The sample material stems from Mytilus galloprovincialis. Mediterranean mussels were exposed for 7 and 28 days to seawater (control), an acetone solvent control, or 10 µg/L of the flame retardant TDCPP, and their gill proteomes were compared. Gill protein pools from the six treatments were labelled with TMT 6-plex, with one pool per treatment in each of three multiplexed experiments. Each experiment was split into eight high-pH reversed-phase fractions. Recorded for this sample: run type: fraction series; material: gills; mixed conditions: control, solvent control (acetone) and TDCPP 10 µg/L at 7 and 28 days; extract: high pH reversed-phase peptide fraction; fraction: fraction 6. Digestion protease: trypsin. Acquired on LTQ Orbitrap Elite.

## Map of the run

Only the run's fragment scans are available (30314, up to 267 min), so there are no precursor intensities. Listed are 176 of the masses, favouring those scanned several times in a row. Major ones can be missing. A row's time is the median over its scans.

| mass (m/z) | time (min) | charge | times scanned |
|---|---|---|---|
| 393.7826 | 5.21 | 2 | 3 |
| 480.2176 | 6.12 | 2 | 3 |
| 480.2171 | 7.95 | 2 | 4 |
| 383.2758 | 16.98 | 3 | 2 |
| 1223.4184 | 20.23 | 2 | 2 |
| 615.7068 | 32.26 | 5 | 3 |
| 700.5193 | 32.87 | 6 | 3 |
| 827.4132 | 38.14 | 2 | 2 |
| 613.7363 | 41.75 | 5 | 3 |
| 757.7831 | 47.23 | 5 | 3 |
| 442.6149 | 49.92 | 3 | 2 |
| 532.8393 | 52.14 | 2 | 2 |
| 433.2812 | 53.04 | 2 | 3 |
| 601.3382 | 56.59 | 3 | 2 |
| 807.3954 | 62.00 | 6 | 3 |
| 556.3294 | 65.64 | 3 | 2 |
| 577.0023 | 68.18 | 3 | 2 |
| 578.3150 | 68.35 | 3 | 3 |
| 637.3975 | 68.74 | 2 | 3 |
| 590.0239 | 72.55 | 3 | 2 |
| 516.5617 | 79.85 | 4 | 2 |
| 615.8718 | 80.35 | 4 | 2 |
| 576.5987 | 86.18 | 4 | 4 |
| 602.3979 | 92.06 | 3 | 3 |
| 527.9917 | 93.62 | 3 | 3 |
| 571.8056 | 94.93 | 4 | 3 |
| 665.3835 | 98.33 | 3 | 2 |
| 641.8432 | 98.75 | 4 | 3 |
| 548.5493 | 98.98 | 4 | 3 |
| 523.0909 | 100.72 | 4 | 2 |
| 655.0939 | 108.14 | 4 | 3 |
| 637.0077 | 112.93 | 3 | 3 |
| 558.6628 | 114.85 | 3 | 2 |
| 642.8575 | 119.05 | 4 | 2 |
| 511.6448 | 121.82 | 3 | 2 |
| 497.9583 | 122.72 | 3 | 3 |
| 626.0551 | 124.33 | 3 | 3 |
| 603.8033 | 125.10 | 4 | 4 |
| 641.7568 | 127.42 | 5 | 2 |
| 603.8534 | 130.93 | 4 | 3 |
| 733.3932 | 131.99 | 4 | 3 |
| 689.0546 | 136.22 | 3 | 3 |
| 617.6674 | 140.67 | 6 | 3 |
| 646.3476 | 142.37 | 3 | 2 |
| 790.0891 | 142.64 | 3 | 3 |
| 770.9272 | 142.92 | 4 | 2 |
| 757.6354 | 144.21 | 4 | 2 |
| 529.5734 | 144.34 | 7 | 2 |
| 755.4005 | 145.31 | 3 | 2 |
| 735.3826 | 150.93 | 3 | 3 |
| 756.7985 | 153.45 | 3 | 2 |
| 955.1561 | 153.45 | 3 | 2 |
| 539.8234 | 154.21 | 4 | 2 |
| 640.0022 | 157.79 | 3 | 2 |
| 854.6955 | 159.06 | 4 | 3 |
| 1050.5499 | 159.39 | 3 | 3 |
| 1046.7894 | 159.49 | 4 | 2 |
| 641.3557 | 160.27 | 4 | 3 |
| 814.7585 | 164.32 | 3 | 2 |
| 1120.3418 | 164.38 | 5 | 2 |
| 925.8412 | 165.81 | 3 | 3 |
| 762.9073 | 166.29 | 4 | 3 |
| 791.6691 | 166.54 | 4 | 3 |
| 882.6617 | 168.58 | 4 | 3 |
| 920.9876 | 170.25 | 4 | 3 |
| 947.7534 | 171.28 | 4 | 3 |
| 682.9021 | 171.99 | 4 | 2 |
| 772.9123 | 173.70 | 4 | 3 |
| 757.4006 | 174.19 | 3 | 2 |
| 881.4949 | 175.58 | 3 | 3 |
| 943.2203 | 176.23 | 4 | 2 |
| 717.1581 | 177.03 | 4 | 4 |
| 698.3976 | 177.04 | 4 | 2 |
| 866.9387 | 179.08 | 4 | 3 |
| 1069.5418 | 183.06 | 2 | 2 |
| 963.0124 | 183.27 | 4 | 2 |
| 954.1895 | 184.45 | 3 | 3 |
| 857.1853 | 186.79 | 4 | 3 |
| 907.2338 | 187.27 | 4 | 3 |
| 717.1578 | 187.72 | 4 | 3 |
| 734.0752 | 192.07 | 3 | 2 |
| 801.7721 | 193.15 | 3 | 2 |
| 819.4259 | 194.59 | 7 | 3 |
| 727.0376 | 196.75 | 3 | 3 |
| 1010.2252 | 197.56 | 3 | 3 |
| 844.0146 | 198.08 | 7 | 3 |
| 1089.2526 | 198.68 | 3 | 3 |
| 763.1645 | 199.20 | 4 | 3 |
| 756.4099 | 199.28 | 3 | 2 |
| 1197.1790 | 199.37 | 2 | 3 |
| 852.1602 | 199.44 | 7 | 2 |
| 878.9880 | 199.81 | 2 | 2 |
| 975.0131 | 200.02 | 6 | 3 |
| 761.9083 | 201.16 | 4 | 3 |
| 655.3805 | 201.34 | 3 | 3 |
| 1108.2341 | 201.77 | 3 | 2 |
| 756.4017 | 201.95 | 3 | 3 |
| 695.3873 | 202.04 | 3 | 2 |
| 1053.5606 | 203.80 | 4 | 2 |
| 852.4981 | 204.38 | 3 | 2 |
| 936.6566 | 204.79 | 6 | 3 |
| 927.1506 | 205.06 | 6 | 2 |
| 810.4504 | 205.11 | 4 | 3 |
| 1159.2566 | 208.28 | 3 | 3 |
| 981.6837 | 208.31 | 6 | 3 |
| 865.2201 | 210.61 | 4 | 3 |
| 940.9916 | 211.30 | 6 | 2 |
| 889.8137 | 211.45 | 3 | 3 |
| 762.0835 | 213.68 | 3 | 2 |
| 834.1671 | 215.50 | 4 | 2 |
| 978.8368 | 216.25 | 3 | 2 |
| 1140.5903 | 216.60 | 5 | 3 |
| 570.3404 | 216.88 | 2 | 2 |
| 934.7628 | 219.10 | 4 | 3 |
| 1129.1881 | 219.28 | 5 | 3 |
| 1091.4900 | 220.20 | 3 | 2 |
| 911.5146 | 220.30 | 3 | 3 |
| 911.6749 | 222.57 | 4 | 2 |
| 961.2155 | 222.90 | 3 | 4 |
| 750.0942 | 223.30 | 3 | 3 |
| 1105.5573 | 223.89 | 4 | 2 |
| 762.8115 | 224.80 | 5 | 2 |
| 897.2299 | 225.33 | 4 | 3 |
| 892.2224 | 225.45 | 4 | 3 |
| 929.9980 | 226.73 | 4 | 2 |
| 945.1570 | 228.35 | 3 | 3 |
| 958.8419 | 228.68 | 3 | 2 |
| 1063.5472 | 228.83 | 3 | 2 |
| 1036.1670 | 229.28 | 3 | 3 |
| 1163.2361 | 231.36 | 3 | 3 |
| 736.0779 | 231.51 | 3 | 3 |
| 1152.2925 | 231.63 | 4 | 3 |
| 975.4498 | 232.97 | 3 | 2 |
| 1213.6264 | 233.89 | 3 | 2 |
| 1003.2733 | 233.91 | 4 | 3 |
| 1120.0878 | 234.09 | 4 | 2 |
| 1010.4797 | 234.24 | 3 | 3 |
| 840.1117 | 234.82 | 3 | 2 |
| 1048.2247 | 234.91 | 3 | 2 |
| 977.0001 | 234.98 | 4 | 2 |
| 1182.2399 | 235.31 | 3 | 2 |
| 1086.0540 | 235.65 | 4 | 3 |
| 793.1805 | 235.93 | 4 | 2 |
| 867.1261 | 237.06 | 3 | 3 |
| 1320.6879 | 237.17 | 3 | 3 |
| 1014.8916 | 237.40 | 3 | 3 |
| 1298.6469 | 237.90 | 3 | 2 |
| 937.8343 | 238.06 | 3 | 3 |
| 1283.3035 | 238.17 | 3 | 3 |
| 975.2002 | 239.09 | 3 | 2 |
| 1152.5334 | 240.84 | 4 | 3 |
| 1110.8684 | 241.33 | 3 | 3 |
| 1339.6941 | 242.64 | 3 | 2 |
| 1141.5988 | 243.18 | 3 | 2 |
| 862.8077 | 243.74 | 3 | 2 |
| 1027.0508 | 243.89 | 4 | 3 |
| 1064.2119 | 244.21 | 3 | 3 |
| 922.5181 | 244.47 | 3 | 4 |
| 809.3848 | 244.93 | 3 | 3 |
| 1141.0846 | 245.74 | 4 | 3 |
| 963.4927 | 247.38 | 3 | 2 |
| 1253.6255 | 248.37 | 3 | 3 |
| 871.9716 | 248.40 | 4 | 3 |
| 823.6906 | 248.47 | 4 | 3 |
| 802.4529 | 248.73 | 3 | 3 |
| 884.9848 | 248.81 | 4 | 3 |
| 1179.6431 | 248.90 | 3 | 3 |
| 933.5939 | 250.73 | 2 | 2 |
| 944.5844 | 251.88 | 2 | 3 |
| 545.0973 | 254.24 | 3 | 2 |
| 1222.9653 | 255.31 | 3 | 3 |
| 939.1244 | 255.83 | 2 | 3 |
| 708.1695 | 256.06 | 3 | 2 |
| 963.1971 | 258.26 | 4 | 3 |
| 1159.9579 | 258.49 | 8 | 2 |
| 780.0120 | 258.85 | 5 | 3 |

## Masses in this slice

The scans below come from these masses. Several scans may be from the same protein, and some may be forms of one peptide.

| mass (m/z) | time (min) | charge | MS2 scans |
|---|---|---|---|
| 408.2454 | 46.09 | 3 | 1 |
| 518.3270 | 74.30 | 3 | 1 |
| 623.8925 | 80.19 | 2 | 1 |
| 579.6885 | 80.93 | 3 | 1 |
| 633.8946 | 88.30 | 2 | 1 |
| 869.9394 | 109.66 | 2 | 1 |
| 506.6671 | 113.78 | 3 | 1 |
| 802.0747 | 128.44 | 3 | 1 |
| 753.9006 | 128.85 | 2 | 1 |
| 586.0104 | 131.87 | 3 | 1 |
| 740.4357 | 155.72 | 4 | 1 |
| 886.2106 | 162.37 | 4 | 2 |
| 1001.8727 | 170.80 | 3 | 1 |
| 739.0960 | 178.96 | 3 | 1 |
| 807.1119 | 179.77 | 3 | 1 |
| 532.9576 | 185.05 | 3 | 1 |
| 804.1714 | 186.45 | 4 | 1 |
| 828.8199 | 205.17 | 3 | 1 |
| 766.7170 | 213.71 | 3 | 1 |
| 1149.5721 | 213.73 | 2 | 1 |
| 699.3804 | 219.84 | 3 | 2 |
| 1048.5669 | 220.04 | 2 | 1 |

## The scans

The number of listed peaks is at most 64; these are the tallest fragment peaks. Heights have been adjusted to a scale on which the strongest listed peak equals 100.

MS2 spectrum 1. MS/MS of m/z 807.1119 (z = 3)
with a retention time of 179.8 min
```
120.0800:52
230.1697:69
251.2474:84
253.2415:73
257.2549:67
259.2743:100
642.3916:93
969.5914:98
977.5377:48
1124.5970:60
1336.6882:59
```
Best candidate: [TMT6plex]-RLEILDNPDFTSFPVSAIR
Estimated probability: 0.90
Fragment ions:
m/z 120.08: imm F
m/z 230.17: tag ion
m/z 642.39: y6
m/z 969.59: b6
m/z 977.54: y9
m/z 1124.60: y10
m/z 1336.69: y12

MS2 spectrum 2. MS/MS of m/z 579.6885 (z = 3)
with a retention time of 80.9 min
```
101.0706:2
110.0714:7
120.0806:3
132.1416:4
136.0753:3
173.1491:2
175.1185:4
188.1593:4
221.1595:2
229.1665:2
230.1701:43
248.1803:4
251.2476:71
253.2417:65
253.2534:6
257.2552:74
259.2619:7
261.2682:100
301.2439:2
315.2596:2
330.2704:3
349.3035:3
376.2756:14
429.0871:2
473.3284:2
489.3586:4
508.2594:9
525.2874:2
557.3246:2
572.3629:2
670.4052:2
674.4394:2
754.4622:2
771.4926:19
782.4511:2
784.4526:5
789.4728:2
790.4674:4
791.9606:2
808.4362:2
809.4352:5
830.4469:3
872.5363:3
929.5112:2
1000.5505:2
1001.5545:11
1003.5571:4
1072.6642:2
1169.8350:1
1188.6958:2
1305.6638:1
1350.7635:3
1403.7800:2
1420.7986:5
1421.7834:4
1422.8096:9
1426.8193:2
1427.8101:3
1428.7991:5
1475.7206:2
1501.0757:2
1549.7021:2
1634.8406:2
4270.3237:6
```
Best candidate: [TMT6plex]-YDK[TMT6plex]TPGQLK[TMT6plex]
Estimated probability: 0.90
Fragment ions:
m/z 101.07: imm Q
m/z 136.08: imm Y
m/z 230.17: tag ion
m/z 376.28: y1
m/z 489.36: y2
m/z 508.26: b2
m/z 674.44: y4
m/z 754.46: y5-NH3
m/z 771.49: y5
m/z 872.54: y6

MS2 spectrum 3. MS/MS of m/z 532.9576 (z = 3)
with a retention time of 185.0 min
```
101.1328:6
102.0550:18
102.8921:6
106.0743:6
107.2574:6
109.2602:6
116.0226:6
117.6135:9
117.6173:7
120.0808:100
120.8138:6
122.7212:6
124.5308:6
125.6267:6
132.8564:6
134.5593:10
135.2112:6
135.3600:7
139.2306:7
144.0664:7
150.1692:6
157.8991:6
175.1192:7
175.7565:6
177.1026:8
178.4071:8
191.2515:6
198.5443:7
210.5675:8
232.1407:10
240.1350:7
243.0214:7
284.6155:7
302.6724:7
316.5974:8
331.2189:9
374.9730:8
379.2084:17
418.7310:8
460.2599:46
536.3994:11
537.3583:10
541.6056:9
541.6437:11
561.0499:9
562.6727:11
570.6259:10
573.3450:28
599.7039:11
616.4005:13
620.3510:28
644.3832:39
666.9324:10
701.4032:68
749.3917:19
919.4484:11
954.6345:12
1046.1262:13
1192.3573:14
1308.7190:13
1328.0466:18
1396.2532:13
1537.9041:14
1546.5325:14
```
Best candidate: [TMT6plex]-TELAGFEQLFGR
Estimated probability: 0.99
Fragment ions:
m/z 102.06: imm E
m/z 120.08: imm F
m/z 175.12: y1
m/z 232.14: y2
m/z 331.22: b1
m/z 379.21: y3
m/z 460.26: b2
m/z 573.35: b3
m/z 620.35: y5
m/z 644.38: b4
m/z 701.40: b5
m/z 749.39: y6

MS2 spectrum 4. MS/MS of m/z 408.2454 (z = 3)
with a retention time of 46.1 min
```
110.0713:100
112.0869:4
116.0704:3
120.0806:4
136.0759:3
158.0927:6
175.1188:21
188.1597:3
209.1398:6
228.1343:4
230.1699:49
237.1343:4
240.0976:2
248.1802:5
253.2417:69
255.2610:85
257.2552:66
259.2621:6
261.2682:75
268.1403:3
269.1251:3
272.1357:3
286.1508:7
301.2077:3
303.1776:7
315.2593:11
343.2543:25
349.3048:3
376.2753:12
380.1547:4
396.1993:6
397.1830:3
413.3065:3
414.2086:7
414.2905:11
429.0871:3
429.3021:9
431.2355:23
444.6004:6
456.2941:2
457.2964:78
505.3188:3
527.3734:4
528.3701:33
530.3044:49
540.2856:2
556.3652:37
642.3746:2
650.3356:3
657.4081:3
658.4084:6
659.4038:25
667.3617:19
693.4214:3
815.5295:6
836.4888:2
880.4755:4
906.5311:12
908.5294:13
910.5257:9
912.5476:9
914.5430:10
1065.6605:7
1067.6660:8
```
Best candidate: [TMT6plex]-INVHVQQR
Estimated probability: 0.99
Fragment ions:
m/z 110.07: imm H
m/z 112.09: imm R-NH3
m/z 158.09: y1-NH3
m/z 175.12: y1
m/z 209.14: internal-VH-CO
m/z 228.13: internal-VQ
m/z 230.17: tag ion
m/z 237.13: internal-VH
m/z 286.15: y2-NH3
m/z 303.18: y2
m/z 315.26: a1
m/z 343.25: b1
m/z 414.21: y3-NH3
m/z 429.30: a2
m/z 431.24: y3
m/z 457.30: b2
m/z 528.37: a3
m/z 530.30: y4
m/z 556.37: b3
m/z 650.34: y5-NH3
m/z 667.36: y5
m/z 693.42: b4
m/z 880.48: y7

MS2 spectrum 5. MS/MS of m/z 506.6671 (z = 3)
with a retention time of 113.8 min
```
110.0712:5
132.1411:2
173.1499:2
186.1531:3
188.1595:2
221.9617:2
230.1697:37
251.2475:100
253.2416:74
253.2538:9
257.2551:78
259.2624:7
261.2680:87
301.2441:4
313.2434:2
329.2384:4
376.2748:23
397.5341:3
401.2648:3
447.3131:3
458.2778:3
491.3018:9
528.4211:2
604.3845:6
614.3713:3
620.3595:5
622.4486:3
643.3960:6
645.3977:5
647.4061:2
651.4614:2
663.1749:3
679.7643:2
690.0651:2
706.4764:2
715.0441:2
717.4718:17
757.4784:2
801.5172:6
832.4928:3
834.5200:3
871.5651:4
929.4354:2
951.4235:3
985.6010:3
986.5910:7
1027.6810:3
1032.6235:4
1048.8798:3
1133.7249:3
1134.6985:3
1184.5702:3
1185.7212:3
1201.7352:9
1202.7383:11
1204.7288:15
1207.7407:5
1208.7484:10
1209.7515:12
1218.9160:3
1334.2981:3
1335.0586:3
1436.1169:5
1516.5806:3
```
Best candidate: [TMT6plex]-VK[TMT6plex]DLLDK[TMT6plex]
Estimated probability: 0.90
Fragment ions:
m/z 230.17: tag ion
m/z 301.24: a1
m/z 329.24: b1
m/z 376.27: y1
m/z 401.26: b3²⁺
m/z 491.30: y2
m/z 604.38: y3
m/z 717.47: y4
m/z 801.52: b3
m/z 832.49: y5
m/z 1027.68: b5

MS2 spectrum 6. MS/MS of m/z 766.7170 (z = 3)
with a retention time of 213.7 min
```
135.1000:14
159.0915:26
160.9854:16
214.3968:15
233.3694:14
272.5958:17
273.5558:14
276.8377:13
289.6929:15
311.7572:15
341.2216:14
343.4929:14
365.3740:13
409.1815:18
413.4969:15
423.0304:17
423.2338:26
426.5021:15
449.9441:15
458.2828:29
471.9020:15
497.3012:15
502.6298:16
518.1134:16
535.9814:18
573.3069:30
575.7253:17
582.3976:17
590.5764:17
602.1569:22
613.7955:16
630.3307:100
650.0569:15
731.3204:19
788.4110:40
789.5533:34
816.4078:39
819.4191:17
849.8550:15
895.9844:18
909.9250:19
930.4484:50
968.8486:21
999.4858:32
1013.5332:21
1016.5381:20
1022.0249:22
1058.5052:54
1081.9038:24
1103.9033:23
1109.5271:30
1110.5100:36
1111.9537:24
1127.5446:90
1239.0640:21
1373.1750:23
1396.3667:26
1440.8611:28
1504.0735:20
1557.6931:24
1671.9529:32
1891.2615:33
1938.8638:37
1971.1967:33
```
Best candidate: [TMT6plex]-LDDGWNQIQFNLSDFTR
Estimated probability: 0.99
Fragment ions:
m/z 159.09: imm W
m/z 423.23: y3
m/z 458.28: b2
m/z 573.31: b3
m/z 630.33: b4
m/z 788.41: a5
m/z 816.41: b5
m/z 930.45: b6
m/z 999.49: y8
m/z 1058.51: b7
m/z 1109.53: y9-H2O
m/z 1110.51: y9-NH3
m/z 1127.54: y9
m/z 1938.86: y16-NH3

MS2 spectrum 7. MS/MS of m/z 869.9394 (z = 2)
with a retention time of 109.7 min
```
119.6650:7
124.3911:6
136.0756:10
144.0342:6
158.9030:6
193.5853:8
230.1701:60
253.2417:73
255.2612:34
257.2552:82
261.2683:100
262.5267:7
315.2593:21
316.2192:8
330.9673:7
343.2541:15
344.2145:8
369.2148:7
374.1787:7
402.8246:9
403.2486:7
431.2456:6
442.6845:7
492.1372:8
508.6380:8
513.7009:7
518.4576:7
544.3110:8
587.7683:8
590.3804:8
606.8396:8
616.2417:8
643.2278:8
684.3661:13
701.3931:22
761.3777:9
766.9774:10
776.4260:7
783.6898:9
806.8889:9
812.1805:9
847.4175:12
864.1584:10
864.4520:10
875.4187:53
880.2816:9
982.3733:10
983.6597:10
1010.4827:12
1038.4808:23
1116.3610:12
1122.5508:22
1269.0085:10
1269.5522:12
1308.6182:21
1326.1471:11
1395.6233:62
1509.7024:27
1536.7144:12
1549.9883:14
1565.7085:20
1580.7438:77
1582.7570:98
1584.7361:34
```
Best candidate: [TMT6plex]-NSWSGNYPSIATGR
Estimated probability: 0.90
Fragment ions:
m/z 136.08: imm Y
m/z 230.17: tag ion
m/z 316.22: a1
m/z 344.21: b1
m/z 403.25: a2
m/z 431.25: b2
m/z 684.37: y7-NH3
m/z 701.39: y7
m/z 761.38: b5
m/z 847.42: y8-NH3
m/z 864.45: y8
m/z 875.42: b6
m/z 1010.48: a7
m/z 1038.48: b7
m/z 1122.55: y11
m/z 1308.62: y12

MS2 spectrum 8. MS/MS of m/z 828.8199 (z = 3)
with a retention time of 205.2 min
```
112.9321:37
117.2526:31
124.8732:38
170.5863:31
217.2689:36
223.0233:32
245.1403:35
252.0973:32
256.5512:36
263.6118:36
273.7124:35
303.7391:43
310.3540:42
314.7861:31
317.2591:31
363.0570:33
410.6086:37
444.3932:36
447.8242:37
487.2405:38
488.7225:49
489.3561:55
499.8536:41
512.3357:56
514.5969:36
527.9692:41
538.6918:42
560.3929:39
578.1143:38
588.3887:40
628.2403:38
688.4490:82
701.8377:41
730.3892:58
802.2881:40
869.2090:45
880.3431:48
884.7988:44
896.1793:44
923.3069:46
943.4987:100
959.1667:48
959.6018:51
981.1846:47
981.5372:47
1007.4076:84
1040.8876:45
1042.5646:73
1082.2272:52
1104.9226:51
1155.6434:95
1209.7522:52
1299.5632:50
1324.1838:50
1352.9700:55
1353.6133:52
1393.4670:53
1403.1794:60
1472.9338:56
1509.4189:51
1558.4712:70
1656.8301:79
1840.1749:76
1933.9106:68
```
Best candidate: [TMT6plex]-TLDNGVNVIQLETAVGAAIK[TMT6plex]
Estimated probability: 0.90
Fragment ions:
m/z 489.36: y2
m/z 560.39: y3
m/z 688.45: y5
m/z 730.39: b5
m/z 943.50: b7
m/z 959.60: y8
m/z 1042.56: b8
m/z 1155.64: b9

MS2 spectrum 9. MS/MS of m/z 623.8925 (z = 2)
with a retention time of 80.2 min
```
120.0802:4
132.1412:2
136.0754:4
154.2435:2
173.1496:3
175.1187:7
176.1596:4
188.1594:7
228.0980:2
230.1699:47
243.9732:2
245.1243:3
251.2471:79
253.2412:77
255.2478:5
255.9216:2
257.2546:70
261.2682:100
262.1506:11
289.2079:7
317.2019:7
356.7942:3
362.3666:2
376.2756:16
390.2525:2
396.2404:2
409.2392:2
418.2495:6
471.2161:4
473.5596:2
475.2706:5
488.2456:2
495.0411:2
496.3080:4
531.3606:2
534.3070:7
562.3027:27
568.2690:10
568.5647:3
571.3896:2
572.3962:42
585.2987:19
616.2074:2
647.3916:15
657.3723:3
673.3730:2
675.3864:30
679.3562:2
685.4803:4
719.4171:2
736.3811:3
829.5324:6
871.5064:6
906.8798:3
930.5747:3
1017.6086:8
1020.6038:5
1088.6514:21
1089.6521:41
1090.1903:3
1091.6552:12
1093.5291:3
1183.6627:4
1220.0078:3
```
Best candidate: [TMT6plex]-STGSLPVK[TMT6plex]
Estimated probability: 0.99
Fragment ions:
m/z 230.17: tag ion
m/z 289.21: a1
m/z 317.20: b1
m/z 376.28: y1
m/z 390.25: a2
m/z 418.25: b2
m/z 475.27: b3
m/z 534.31: a4
m/z 562.30: b4
m/z 572.40: y3
m/z 647.39: a5
m/z 657.37: b5-H2O
m/z 675.39: b5
m/z 685.48: y4
m/z 829.53: y6
m/z 871.51: b7
m/z 930.57: y7

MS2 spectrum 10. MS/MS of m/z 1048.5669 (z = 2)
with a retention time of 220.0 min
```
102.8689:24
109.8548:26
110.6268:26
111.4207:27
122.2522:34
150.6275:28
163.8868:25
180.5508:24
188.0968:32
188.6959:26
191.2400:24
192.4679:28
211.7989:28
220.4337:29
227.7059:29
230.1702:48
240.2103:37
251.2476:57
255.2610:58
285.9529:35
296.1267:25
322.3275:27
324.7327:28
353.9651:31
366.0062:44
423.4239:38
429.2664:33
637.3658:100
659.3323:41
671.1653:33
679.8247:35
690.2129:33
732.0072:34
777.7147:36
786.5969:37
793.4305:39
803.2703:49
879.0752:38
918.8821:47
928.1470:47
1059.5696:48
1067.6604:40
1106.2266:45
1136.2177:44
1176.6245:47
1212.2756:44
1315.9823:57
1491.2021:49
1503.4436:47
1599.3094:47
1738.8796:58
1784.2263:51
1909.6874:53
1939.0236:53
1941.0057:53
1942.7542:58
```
Best candidate: [TMT6plex]-QAALDTMVTALDSYVIR
Estimated probability: 0.90
Fragment ions:
m/z 230.17: tag ion
m/z 429.27: b2
m/z 637.37: y5
m/z 1059.57: b8
m/z 1738.88: y16

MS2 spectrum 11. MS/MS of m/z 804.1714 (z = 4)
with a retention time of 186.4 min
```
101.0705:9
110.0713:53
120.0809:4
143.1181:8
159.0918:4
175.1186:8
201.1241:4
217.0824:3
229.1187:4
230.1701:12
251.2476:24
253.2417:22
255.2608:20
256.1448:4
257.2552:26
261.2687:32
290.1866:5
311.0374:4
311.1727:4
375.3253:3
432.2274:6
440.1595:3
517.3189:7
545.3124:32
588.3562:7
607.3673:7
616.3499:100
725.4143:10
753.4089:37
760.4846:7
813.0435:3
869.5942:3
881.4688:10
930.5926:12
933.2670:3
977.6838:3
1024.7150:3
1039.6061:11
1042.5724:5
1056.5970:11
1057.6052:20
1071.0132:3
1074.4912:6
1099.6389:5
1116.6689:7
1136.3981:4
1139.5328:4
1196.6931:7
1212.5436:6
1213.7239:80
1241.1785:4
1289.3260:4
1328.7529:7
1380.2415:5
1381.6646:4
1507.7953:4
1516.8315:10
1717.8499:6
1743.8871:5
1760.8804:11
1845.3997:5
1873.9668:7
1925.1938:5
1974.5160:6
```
Best candidate: [TMT6plex]-DSIAHQMQSILDESTDPWGIK[TMT6plex]VER
Estimated probability: 0.99
Fragment ions:
m/z 101.07: imm Q
m/z 110.07: imm H
m/z 159.09: imm W
m/z 175.12: y1
m/z 201.12: internal-SI
m/z 217.08: internal-ES
m/z 229.12: internal-LD
m/z 230.17: tag ion
m/z 432.23: b2
m/z 517.32: a3
m/z 545.31: b3
m/z 588.36: a4
m/z 607.37: y8²⁺
m/z 616.35: b4
m/z 725.41: a5
m/z 753.41: b5
m/z 760.48: y4
m/z 881.47: b6
m/z 930.59: y6
m/z 1099.64: y7-NH3
m/z 1116.67: y7
m/z 1196.69: y8-NH3
m/z 1213.72: y8
m/z 1328.75: y9
m/z 1516.83: y11
m/z 1743.89: y13-NH3
m/z 1760.88: y13
m/z 1873.97: y14

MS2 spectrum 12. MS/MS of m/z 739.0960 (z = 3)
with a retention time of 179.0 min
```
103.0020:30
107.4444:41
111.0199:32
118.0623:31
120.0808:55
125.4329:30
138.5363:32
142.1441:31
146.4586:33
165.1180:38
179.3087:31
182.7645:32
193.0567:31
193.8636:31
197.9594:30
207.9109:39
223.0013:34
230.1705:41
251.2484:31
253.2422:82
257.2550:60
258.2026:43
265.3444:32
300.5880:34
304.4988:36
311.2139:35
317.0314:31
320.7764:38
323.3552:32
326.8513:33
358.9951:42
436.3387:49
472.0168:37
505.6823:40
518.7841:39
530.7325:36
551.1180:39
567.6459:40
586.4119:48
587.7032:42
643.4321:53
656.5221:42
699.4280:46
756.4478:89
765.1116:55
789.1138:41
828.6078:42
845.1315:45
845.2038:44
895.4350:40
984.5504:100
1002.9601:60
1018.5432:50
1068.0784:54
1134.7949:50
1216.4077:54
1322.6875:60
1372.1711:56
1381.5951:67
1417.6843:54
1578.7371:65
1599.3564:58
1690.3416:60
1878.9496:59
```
Best candidate: [TMT6plex]-LNEIGVEFIGPSSGPIK[TMT6plex]
Estimated probability: 0.90
Fragment ions:
m/z 120.08: imm F
m/z 230.17: tag ion
m/z 586.41: y3
m/z 643.43: y4
m/z 699.43: b4
m/z 756.45: b5
m/z 984.55: b7

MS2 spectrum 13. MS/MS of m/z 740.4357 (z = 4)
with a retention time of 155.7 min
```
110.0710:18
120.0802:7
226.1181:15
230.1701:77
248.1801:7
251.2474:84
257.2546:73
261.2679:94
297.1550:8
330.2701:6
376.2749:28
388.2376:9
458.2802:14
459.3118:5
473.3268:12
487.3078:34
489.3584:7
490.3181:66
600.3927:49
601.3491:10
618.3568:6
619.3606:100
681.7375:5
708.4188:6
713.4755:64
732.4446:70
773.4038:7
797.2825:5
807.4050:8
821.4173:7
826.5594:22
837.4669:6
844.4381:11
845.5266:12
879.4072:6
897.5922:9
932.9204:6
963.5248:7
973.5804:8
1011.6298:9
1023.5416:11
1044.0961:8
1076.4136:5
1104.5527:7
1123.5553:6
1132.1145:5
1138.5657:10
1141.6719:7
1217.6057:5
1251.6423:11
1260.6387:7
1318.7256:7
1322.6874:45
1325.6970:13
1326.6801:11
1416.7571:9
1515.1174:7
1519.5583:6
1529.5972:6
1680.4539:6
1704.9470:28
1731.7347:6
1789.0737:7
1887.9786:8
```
Best candidate: [TMT6plex]-GTVIIIANHGDRIDIPAGALLENK[TMT6plex]
Estimated probability: 0.99
Fragment ions:
m/z 110.07: imm H
m/z 226.12: internal-PAG
m/z 230.17: tag ion
m/z 297.16: internal-PAGA
m/z 376.27: y1
m/z 388.24: b2
m/z 459.31: a3
m/z 487.31: b3
m/z 490.32: y2
m/z 600.39: b4
m/z 601.35: y3-H2O
m/z 619.36: y3
m/z 713.48: b5
m/z 732.44: y4
m/z 826.56: b6
m/z 845.53: y5
m/z 897.59: b7
m/z 973.58: y7
m/z 1011.63: b8
m/z 1141.67: y9
m/z 1704.95: b14

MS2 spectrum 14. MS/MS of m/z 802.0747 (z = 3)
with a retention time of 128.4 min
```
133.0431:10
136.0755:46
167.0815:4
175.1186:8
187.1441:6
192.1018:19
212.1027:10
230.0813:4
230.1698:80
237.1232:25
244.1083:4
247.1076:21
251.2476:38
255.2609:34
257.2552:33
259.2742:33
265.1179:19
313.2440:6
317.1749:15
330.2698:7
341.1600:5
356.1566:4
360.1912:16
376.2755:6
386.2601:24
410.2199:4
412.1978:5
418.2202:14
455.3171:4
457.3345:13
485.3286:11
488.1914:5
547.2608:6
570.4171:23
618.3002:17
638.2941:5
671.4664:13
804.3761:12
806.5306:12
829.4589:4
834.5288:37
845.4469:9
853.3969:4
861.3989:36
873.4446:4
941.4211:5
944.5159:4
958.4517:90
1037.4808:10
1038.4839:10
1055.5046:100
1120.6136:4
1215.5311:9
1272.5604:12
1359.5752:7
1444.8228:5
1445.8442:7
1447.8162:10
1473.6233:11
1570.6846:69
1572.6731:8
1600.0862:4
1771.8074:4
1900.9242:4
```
Best candidate: YTLVK[TMT6plex]PNSGC[Carbamidomethyl]PPGWAEGWR
Estimated probability: 0.99
Fragment ions:
m/z 133.04: imm C(cam)
m/z 136.08: imm Y
m/z 175.12: y1
m/z 212.10: internal-PN
m/z 230.17: tag ion
m/z 237.12: a2
m/z 244.11: internal-GW
m/z 247.11: b2-H2O
m/z 265.12: b2
m/z 341.16: internal-PGW
m/z 356.16: internal-PNSG
m/z 360.19: b3-H2O
m/z 412.20: internal-PGWA
m/z 418.22: y3
m/z 455.32: internal-K[TMT6plex]P
m/z 457.33: internal-VK[TMT6plex]
m/z 547.26: y4
m/z 570.42: internal-LVK[TMT6plex]
m/z 618.30: y5
m/z 638.29: internal-PPGWAE
m/z 671.47: internal-TLVK[TMT6plex]
m/z 804.38: y6
m/z 806.53: a5
m/z 834.53: b5
m/z 861.40: y7
m/z 941.42: y8-NH3
m/z 958.45: y8
m/z 1038.48: y9-NH3
m/z 1055.50: y9
m/z 1215.53: y10
m/z 1272.56: y11
m/z 1359.58: y12
m/z 1473.62: y13
m/z 1570.68: y14

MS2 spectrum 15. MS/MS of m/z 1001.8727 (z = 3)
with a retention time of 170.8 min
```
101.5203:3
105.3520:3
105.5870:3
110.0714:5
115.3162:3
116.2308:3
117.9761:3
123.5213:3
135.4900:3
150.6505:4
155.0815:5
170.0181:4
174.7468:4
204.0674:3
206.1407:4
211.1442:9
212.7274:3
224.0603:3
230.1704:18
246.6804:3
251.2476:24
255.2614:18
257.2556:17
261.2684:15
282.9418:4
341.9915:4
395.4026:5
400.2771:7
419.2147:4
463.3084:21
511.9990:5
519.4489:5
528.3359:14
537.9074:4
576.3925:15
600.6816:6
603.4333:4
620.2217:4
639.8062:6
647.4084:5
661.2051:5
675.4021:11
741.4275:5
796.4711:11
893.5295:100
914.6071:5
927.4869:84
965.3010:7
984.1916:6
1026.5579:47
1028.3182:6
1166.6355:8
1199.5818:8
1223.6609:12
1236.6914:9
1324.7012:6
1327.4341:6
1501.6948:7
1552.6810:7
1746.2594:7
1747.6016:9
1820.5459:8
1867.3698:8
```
Best candidate: [TMT6plex]-VAQFHDVPLLSNETGC[Carbamidomethyl]LPGYISK[TMT6plex]
Estimated probability: 0.99
Fragment ions:
m/z 110.07: imm H
m/z 155.08: internal-PG
m/z 211.14: internal-PL
m/z 230.17: tag ion
m/z 400.28: b2
m/z 463.31: y2
m/z 528.34: b3
m/z 576.39: y3
m/z 647.41: a4
m/z 675.40: b4
m/z 796.47: y5
m/z 893.53: y6
m/z 927.49: b6
m/z 1026.56: b7
m/z 1166.64: y8
m/z 1223.66: y9
m/z 1236.69: b9
m/z 1324.70: y10

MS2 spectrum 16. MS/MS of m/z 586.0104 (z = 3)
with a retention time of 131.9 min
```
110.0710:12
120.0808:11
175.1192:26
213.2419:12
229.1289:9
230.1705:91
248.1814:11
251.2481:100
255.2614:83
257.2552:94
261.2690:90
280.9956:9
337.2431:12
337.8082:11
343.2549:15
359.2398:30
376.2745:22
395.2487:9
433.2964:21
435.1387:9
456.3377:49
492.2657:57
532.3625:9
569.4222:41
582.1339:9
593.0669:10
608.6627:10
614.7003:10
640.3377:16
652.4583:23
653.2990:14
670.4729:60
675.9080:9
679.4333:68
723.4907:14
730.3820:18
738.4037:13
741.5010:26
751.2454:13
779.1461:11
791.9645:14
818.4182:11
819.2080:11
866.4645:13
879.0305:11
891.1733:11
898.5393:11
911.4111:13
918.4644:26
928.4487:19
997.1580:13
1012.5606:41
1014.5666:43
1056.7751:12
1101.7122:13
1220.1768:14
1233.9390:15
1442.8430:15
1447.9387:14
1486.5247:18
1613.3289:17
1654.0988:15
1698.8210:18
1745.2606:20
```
Best candidate: [TMT6plex]-LILTAPTSQQDLAR
Estimated probability: 0.99
Fragment ions:
m/z 175.12: y1
m/z 229.13: y2-NH3
m/z 230.17: tag ion
m/z 343.25: b1
m/z 359.24: y3
m/z 456.34: b2
m/z 569.42: b3
m/z 652.46: b4-H2O
m/z 670.47: b4
m/z 723.49: b5-H2O
m/z 730.38: y6
m/z 741.50: b5
m/z 918.46: y8

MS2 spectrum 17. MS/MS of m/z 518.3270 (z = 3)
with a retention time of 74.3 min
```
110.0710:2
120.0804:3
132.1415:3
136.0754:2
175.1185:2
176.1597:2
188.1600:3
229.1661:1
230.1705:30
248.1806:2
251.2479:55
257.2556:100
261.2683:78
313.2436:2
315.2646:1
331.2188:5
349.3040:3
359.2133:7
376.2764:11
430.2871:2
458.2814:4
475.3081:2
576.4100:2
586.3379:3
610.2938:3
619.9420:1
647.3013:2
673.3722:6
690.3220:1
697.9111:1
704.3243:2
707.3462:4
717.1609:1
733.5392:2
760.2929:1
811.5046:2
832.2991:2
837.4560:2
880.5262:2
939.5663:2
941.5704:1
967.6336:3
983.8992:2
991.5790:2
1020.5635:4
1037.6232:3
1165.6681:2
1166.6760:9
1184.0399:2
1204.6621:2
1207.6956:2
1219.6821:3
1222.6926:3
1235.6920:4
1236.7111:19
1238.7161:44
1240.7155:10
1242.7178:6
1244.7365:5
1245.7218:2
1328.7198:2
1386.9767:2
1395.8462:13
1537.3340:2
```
Best candidate: [TMT6plex]-EVQSFK[TMT6plex]K[TMT6plex]
Estimated probability: 0.90
Fragment ions:
m/z 120.08: imm F
m/z 230.17: tag ion
m/z 331.22: a1
m/z 359.21: b1
m/z 376.28: y1
m/z 430.29: a2
m/z 458.28: b2
m/z 586.34: b3
m/z 673.37: b4
m/z 733.54: y2
m/z 967.63: y4

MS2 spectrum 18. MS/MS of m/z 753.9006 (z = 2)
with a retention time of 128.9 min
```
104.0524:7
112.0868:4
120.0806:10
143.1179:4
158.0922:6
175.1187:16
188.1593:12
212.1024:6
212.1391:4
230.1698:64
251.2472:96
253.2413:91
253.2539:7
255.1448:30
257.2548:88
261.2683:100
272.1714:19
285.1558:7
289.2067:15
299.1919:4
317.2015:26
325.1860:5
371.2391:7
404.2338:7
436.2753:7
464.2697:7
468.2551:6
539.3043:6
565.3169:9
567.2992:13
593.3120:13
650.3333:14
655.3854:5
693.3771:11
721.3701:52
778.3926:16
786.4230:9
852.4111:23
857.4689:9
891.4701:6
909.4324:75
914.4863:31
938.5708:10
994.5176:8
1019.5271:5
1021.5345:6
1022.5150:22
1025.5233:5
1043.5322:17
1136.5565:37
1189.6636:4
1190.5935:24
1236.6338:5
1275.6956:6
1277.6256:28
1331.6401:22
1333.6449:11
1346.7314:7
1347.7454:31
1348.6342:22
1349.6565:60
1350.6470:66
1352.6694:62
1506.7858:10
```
Best candidate: [TMT6plex]-SFEGAMGINVPR
Estimated probability: 0.99
Fragment ions:
m/z 104.05: imm M
m/z 112.09: imm R-NH3
m/z 120.08: imm F
m/z 158.09: y1-NH3
m/z 175.12: y1
m/z 230.17: tag ion
m/z 255.14: y2-NH3
m/z 272.17: y2
m/z 285.16: internal-GIN
m/z 289.21: a1
m/z 317.20: b1
m/z 371.24: y3
m/z 436.28: a2
m/z 464.27: b2
m/z 468.26: y4-NH3
m/z 565.32: a3
m/z 593.31: b3
m/z 650.33: b4
m/z 655.39: y6
m/z 693.38: a5
m/z 721.37: b5
m/z 786.42: y7
m/z 852.41: b6
m/z 857.47: y8
m/z 909.43: b7
m/z 914.49: y9
m/z 994.52: a8
m/z 1022.52: b8
m/z 1025.52: y10-H2O
m/z 1043.53: y10
m/z 1136.56: b9
m/z 1190.59: y11
m/z 1506.79: precursor

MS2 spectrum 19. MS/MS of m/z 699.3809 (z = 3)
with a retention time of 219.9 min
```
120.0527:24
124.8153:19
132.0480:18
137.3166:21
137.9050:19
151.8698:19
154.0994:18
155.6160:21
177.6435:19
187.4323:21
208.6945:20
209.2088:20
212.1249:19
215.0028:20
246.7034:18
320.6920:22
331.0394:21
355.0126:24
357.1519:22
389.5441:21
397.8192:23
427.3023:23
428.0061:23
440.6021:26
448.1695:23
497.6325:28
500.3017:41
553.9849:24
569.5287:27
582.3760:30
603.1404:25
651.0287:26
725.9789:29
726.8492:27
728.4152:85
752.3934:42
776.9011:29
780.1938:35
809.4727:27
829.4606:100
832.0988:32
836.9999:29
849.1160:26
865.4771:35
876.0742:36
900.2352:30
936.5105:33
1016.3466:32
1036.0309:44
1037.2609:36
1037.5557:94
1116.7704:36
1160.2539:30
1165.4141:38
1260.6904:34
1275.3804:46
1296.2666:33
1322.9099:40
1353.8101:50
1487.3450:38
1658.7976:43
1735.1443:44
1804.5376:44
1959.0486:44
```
Best candidate: [TMT6plex]-QAALDTMVTALDSYVIR
Estimated probability: 0.90
Fragment ions:
m/z 500.30: b3
m/z 728.42: b5
m/z 752.39: y6
m/z 829.46: b6
m/z 865.48: y7
m/z 936.51: y8
m/z 1037.56: y9

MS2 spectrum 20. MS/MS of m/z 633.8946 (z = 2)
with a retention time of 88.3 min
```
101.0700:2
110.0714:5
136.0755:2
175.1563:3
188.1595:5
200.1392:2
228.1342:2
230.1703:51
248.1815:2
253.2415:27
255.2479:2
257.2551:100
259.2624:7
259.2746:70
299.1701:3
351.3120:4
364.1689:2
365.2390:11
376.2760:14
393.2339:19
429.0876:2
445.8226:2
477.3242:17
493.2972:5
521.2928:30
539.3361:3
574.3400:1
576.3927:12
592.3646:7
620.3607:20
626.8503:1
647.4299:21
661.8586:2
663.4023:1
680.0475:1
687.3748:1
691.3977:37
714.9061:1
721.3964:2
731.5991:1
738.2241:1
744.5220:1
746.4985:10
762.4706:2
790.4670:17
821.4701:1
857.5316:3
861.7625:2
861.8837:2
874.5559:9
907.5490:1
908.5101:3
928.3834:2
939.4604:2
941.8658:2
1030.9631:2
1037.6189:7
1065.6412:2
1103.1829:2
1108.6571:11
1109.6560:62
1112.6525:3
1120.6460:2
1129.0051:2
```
Best candidate: [TMT6plex]-YQVAVTK[TMT6plex]
Estimated probability: 0.99
Fragment ions:
m/z 101.07: imm Q
m/z 136.08: imm Y
m/z 230.17: tag ion
m/z 299.17: internal-QVA
m/z 365.24: a1
m/z 376.28: y1
m/z 393.23: b1
m/z 477.32: y2
m/z 493.30: a2
m/z 521.29: b2
m/z 576.39: y3
m/z 592.36: a3
m/z 620.36: b3
m/z 647.43: y4
m/z 663.40: a4
m/z 691.40: b4
m/z 746.50: y5
m/z 762.47: a5
m/z 790.47: b5
m/z 857.53: y6-NH3
m/z 874.56: y6

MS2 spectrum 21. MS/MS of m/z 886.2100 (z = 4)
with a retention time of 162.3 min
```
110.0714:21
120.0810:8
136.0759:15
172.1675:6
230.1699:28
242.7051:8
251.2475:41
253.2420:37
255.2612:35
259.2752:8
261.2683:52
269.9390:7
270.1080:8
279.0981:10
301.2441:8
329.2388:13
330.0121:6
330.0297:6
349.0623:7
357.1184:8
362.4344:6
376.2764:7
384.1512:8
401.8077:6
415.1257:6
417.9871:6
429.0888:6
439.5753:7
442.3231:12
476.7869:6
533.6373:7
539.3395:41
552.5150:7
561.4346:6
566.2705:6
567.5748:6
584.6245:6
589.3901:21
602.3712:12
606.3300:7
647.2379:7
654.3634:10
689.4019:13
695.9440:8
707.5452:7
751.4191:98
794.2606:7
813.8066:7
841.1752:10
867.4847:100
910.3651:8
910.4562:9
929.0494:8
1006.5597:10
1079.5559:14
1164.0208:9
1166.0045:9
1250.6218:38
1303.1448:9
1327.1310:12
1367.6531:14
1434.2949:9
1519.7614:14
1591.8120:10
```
Best candidate: [TMT6plex]-VLFYDPDGNILDQYK[TMT6plex]NENGHPDYK[TMT6plex]
Estimated probability: 0.90
Fragment ions:
m/z 110.07: imm H
m/z 120.08: imm F
m/z 136.08: imm Y
m/z 230.17: tag ion
m/z 270.11: internal-PDG
m/z 279.10: internal-YD
m/z 301.24: a1
m/z 329.24: b1
m/z 376.28: y1
m/z 384.15: internal-PDGN
m/z 442.32: b2
m/z 539.34: y2
m/z 589.39: b3
m/z 654.36: y3
m/z 751.42: y4
m/z 867.48: b5
m/z 1079.56: b7
m/z 1250.62: b9
m/z 1591.81: b12

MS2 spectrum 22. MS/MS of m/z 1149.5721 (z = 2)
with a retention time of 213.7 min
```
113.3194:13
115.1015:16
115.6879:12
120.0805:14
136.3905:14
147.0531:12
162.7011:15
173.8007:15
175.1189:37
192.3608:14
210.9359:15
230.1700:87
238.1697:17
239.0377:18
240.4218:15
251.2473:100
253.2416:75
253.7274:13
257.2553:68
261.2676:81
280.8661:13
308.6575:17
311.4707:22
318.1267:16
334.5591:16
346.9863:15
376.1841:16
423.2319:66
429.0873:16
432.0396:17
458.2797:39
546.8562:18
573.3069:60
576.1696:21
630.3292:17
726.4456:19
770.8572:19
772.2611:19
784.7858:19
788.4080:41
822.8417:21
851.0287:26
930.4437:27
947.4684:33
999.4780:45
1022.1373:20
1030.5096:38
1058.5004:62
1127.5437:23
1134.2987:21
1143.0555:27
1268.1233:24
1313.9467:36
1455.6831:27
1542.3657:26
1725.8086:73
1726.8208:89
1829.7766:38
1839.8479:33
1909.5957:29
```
Same neutral mass as scan 6, in a different charge state and at about the same time. The peaks in common include that scan's b2, b3, b4, b6, b7, y3, y8 and y9.
Best candidate: [TMT6plex]-LDDGWNQIQFNLSDFTR
Estimated probability: 0.99
Fragment ions:
m/z 120.08: imm F
m/z 175.12: y1
m/z 230.17: tag ion
m/z 423.23: y3
m/z 458.28: b2
m/z 573.31: b3
m/z 630.33: b4
m/z 930.44: b6
m/z 999.48: y8
m/z 1030.51: a7
m/z 1058.50: b7
m/z 1127.54: y9
m/z 1725.81: y14
m/z 1726.82: y14 M+1

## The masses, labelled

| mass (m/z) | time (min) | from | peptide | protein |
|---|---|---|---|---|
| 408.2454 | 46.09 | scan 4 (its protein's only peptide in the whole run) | [TMT6plex]-INVHVQQR | beta-N-acetylhexosaminidase (A0A8B6DL57) (rests on one peptide) |
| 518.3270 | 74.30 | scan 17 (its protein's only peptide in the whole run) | [TMT6plex]-EVQSFK[TMT6plex]K[TMT6plex] | Uncharacterized protein (A0A8B6HNV5) (rests on one peptide) |
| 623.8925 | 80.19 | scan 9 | [TMT6plex]-STGSLPVK[TMT6plex] | PWWP domain-containing protein (A0A8B6FRZ9) |
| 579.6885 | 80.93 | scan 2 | [TMT6plex]-YDK[TMT6plex]TPGQLK[TMT6plex] | LRRCT domain-containing protein (A0A8B6BKV3) |
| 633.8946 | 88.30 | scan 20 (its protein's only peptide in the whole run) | [TMT6plex]-YQVAVTK[TMT6plex] | Amine oxidase (A0A8B6DLG4) (rests on one peptide) |
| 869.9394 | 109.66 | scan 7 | [TMT6plex]-NSWSGNYPSIATGR | Apextrin C-terminal domain-containing protein (A0A8B6EPD9) |
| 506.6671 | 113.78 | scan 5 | [TMT6plex]-VK[TMT6plex]DLLDK[TMT6plex] | UTP--glucose-1-phosphate uridylyltransferase (A0A8B6ET33) |
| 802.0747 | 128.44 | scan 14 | YTLVK[TMT6plex]PNSGC[Carbamidomethyl]PPGWAEGWR | Apextrin C-terminal domain-containing protein (A0A8B6EPD9) |
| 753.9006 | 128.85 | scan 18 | [TMT6plex]-SFEGAMGINVPR | UTP--glucose-1-phosphate uridylyltransferase (A0A8B6ET33) |
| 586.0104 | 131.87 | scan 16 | [TMT6plex]-LILTAPTSQQDLAR | UTP--glucose-1-phosphate uridylyltransferase (A0A8B6ET33) |
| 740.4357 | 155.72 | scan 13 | [TMT6plex]-GTVIIIANHGDRIDIPAGALLENK[TMT6plex] | UTP--glucose-1-phosphate uridylyltransferase (A0A8B6ET33) |
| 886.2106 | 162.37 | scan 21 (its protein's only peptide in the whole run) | [TMT6plex]-VLFYDPDGNILDQYK[TMT6plex]NENGHPDYK[TMT6plex] | Thioredoxin domain-containing protein 12 (A0A8B6BXD2) (rests on one peptide) |
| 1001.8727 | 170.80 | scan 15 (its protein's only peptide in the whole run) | [TMT6plex]-VAQFHDVPLLSNETGC[Carbamidomethyl]LPGYISK[TMT6plex] | LRP2-binding protein (A0A8B6E4L5) (rests on one peptide) |
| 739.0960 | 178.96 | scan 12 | [TMT6plex]-LNEIGVEFIGPSSGPIK[TMT6plex] | Propionyl-CoA carboxylase alpha chain, mitochondrial (A0A8B6EHM7) |
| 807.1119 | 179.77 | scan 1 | [TMT6plex]-RLEILDNPDFTSFPVSAIR | LRRCT domain-containing protein (A0A8B6BKV3) |
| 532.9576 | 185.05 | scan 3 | [TMT6plex]-TELAGFEQLFGR | UTP--glucose-1-phosphate uridylyltransferase (A0A8B6ET33) |
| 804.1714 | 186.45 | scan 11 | [TMT6plex]-DSIAHQMQSILDESTDPWGIK[TMT6plex]VER | Band 7 domain-containing protein (A0A8B6CWV3) |
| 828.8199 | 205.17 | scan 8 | [TMT6plex]-TLDNGVNVIQLETAVGAAIK[TMT6plex] | UTP--glucose-1-phosphate uridylyltransferase (A0A8B6ET33) |
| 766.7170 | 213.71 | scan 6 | [TMT6plex]-LDDGWNQIQFNLSDFTR | CFA20 domain-containing protein (A0A8B6G720) |
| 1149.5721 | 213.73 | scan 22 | [TMT6plex]-LDDGWNQIQFNLSDFTR | CFA20 domain-containing protein (A0A8B6G720) |
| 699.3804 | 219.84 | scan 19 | [TMT6plex]-QAALDTMVTALDSYVIR | Propionyl-CoA carboxylase alpha chain, mitochondrial (A0A8B6EHM7) |
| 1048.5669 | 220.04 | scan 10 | [TMT6plex]-QAALDTMVTALDSYVIR | Propionyl-CoA carboxylase alpha chain, mitochondrial (A0A8B6EHM7) |

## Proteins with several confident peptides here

- Scans 1 and 2: 2 peptides of LRRCT domain-containing protein (MGAL_10B069031, A0A8B6BKV3). These scans cover residues 202-220 and 866-874 of its 951 residues.
- Scans 3, 5, 8, 13, 16 and 18: 6 peptides of UTP--glucose-1-phosphate uridylyltransferase (MGAL_10B071031, A0A8B6ET33). These scans cover residues 54-79, 115-121, 368-399 and 484-507 of its 518 residues.
- Scans 7 and 14: 2 peptides of Apextrin C-terminal domain-containing protein (MGAL_10B026679, A0A8B6EPD9). These scans cover residues 25-43 and 200-213 of its 223 residues.
- Scans 10, 12 and 19: 2 peptides of Propionyl-CoA carboxylase alpha chain, mitochondrial (MGAL_10B025747, A0A8B6EHM7). These scans cover residues 367-383 and 639-655 of its 908 residues.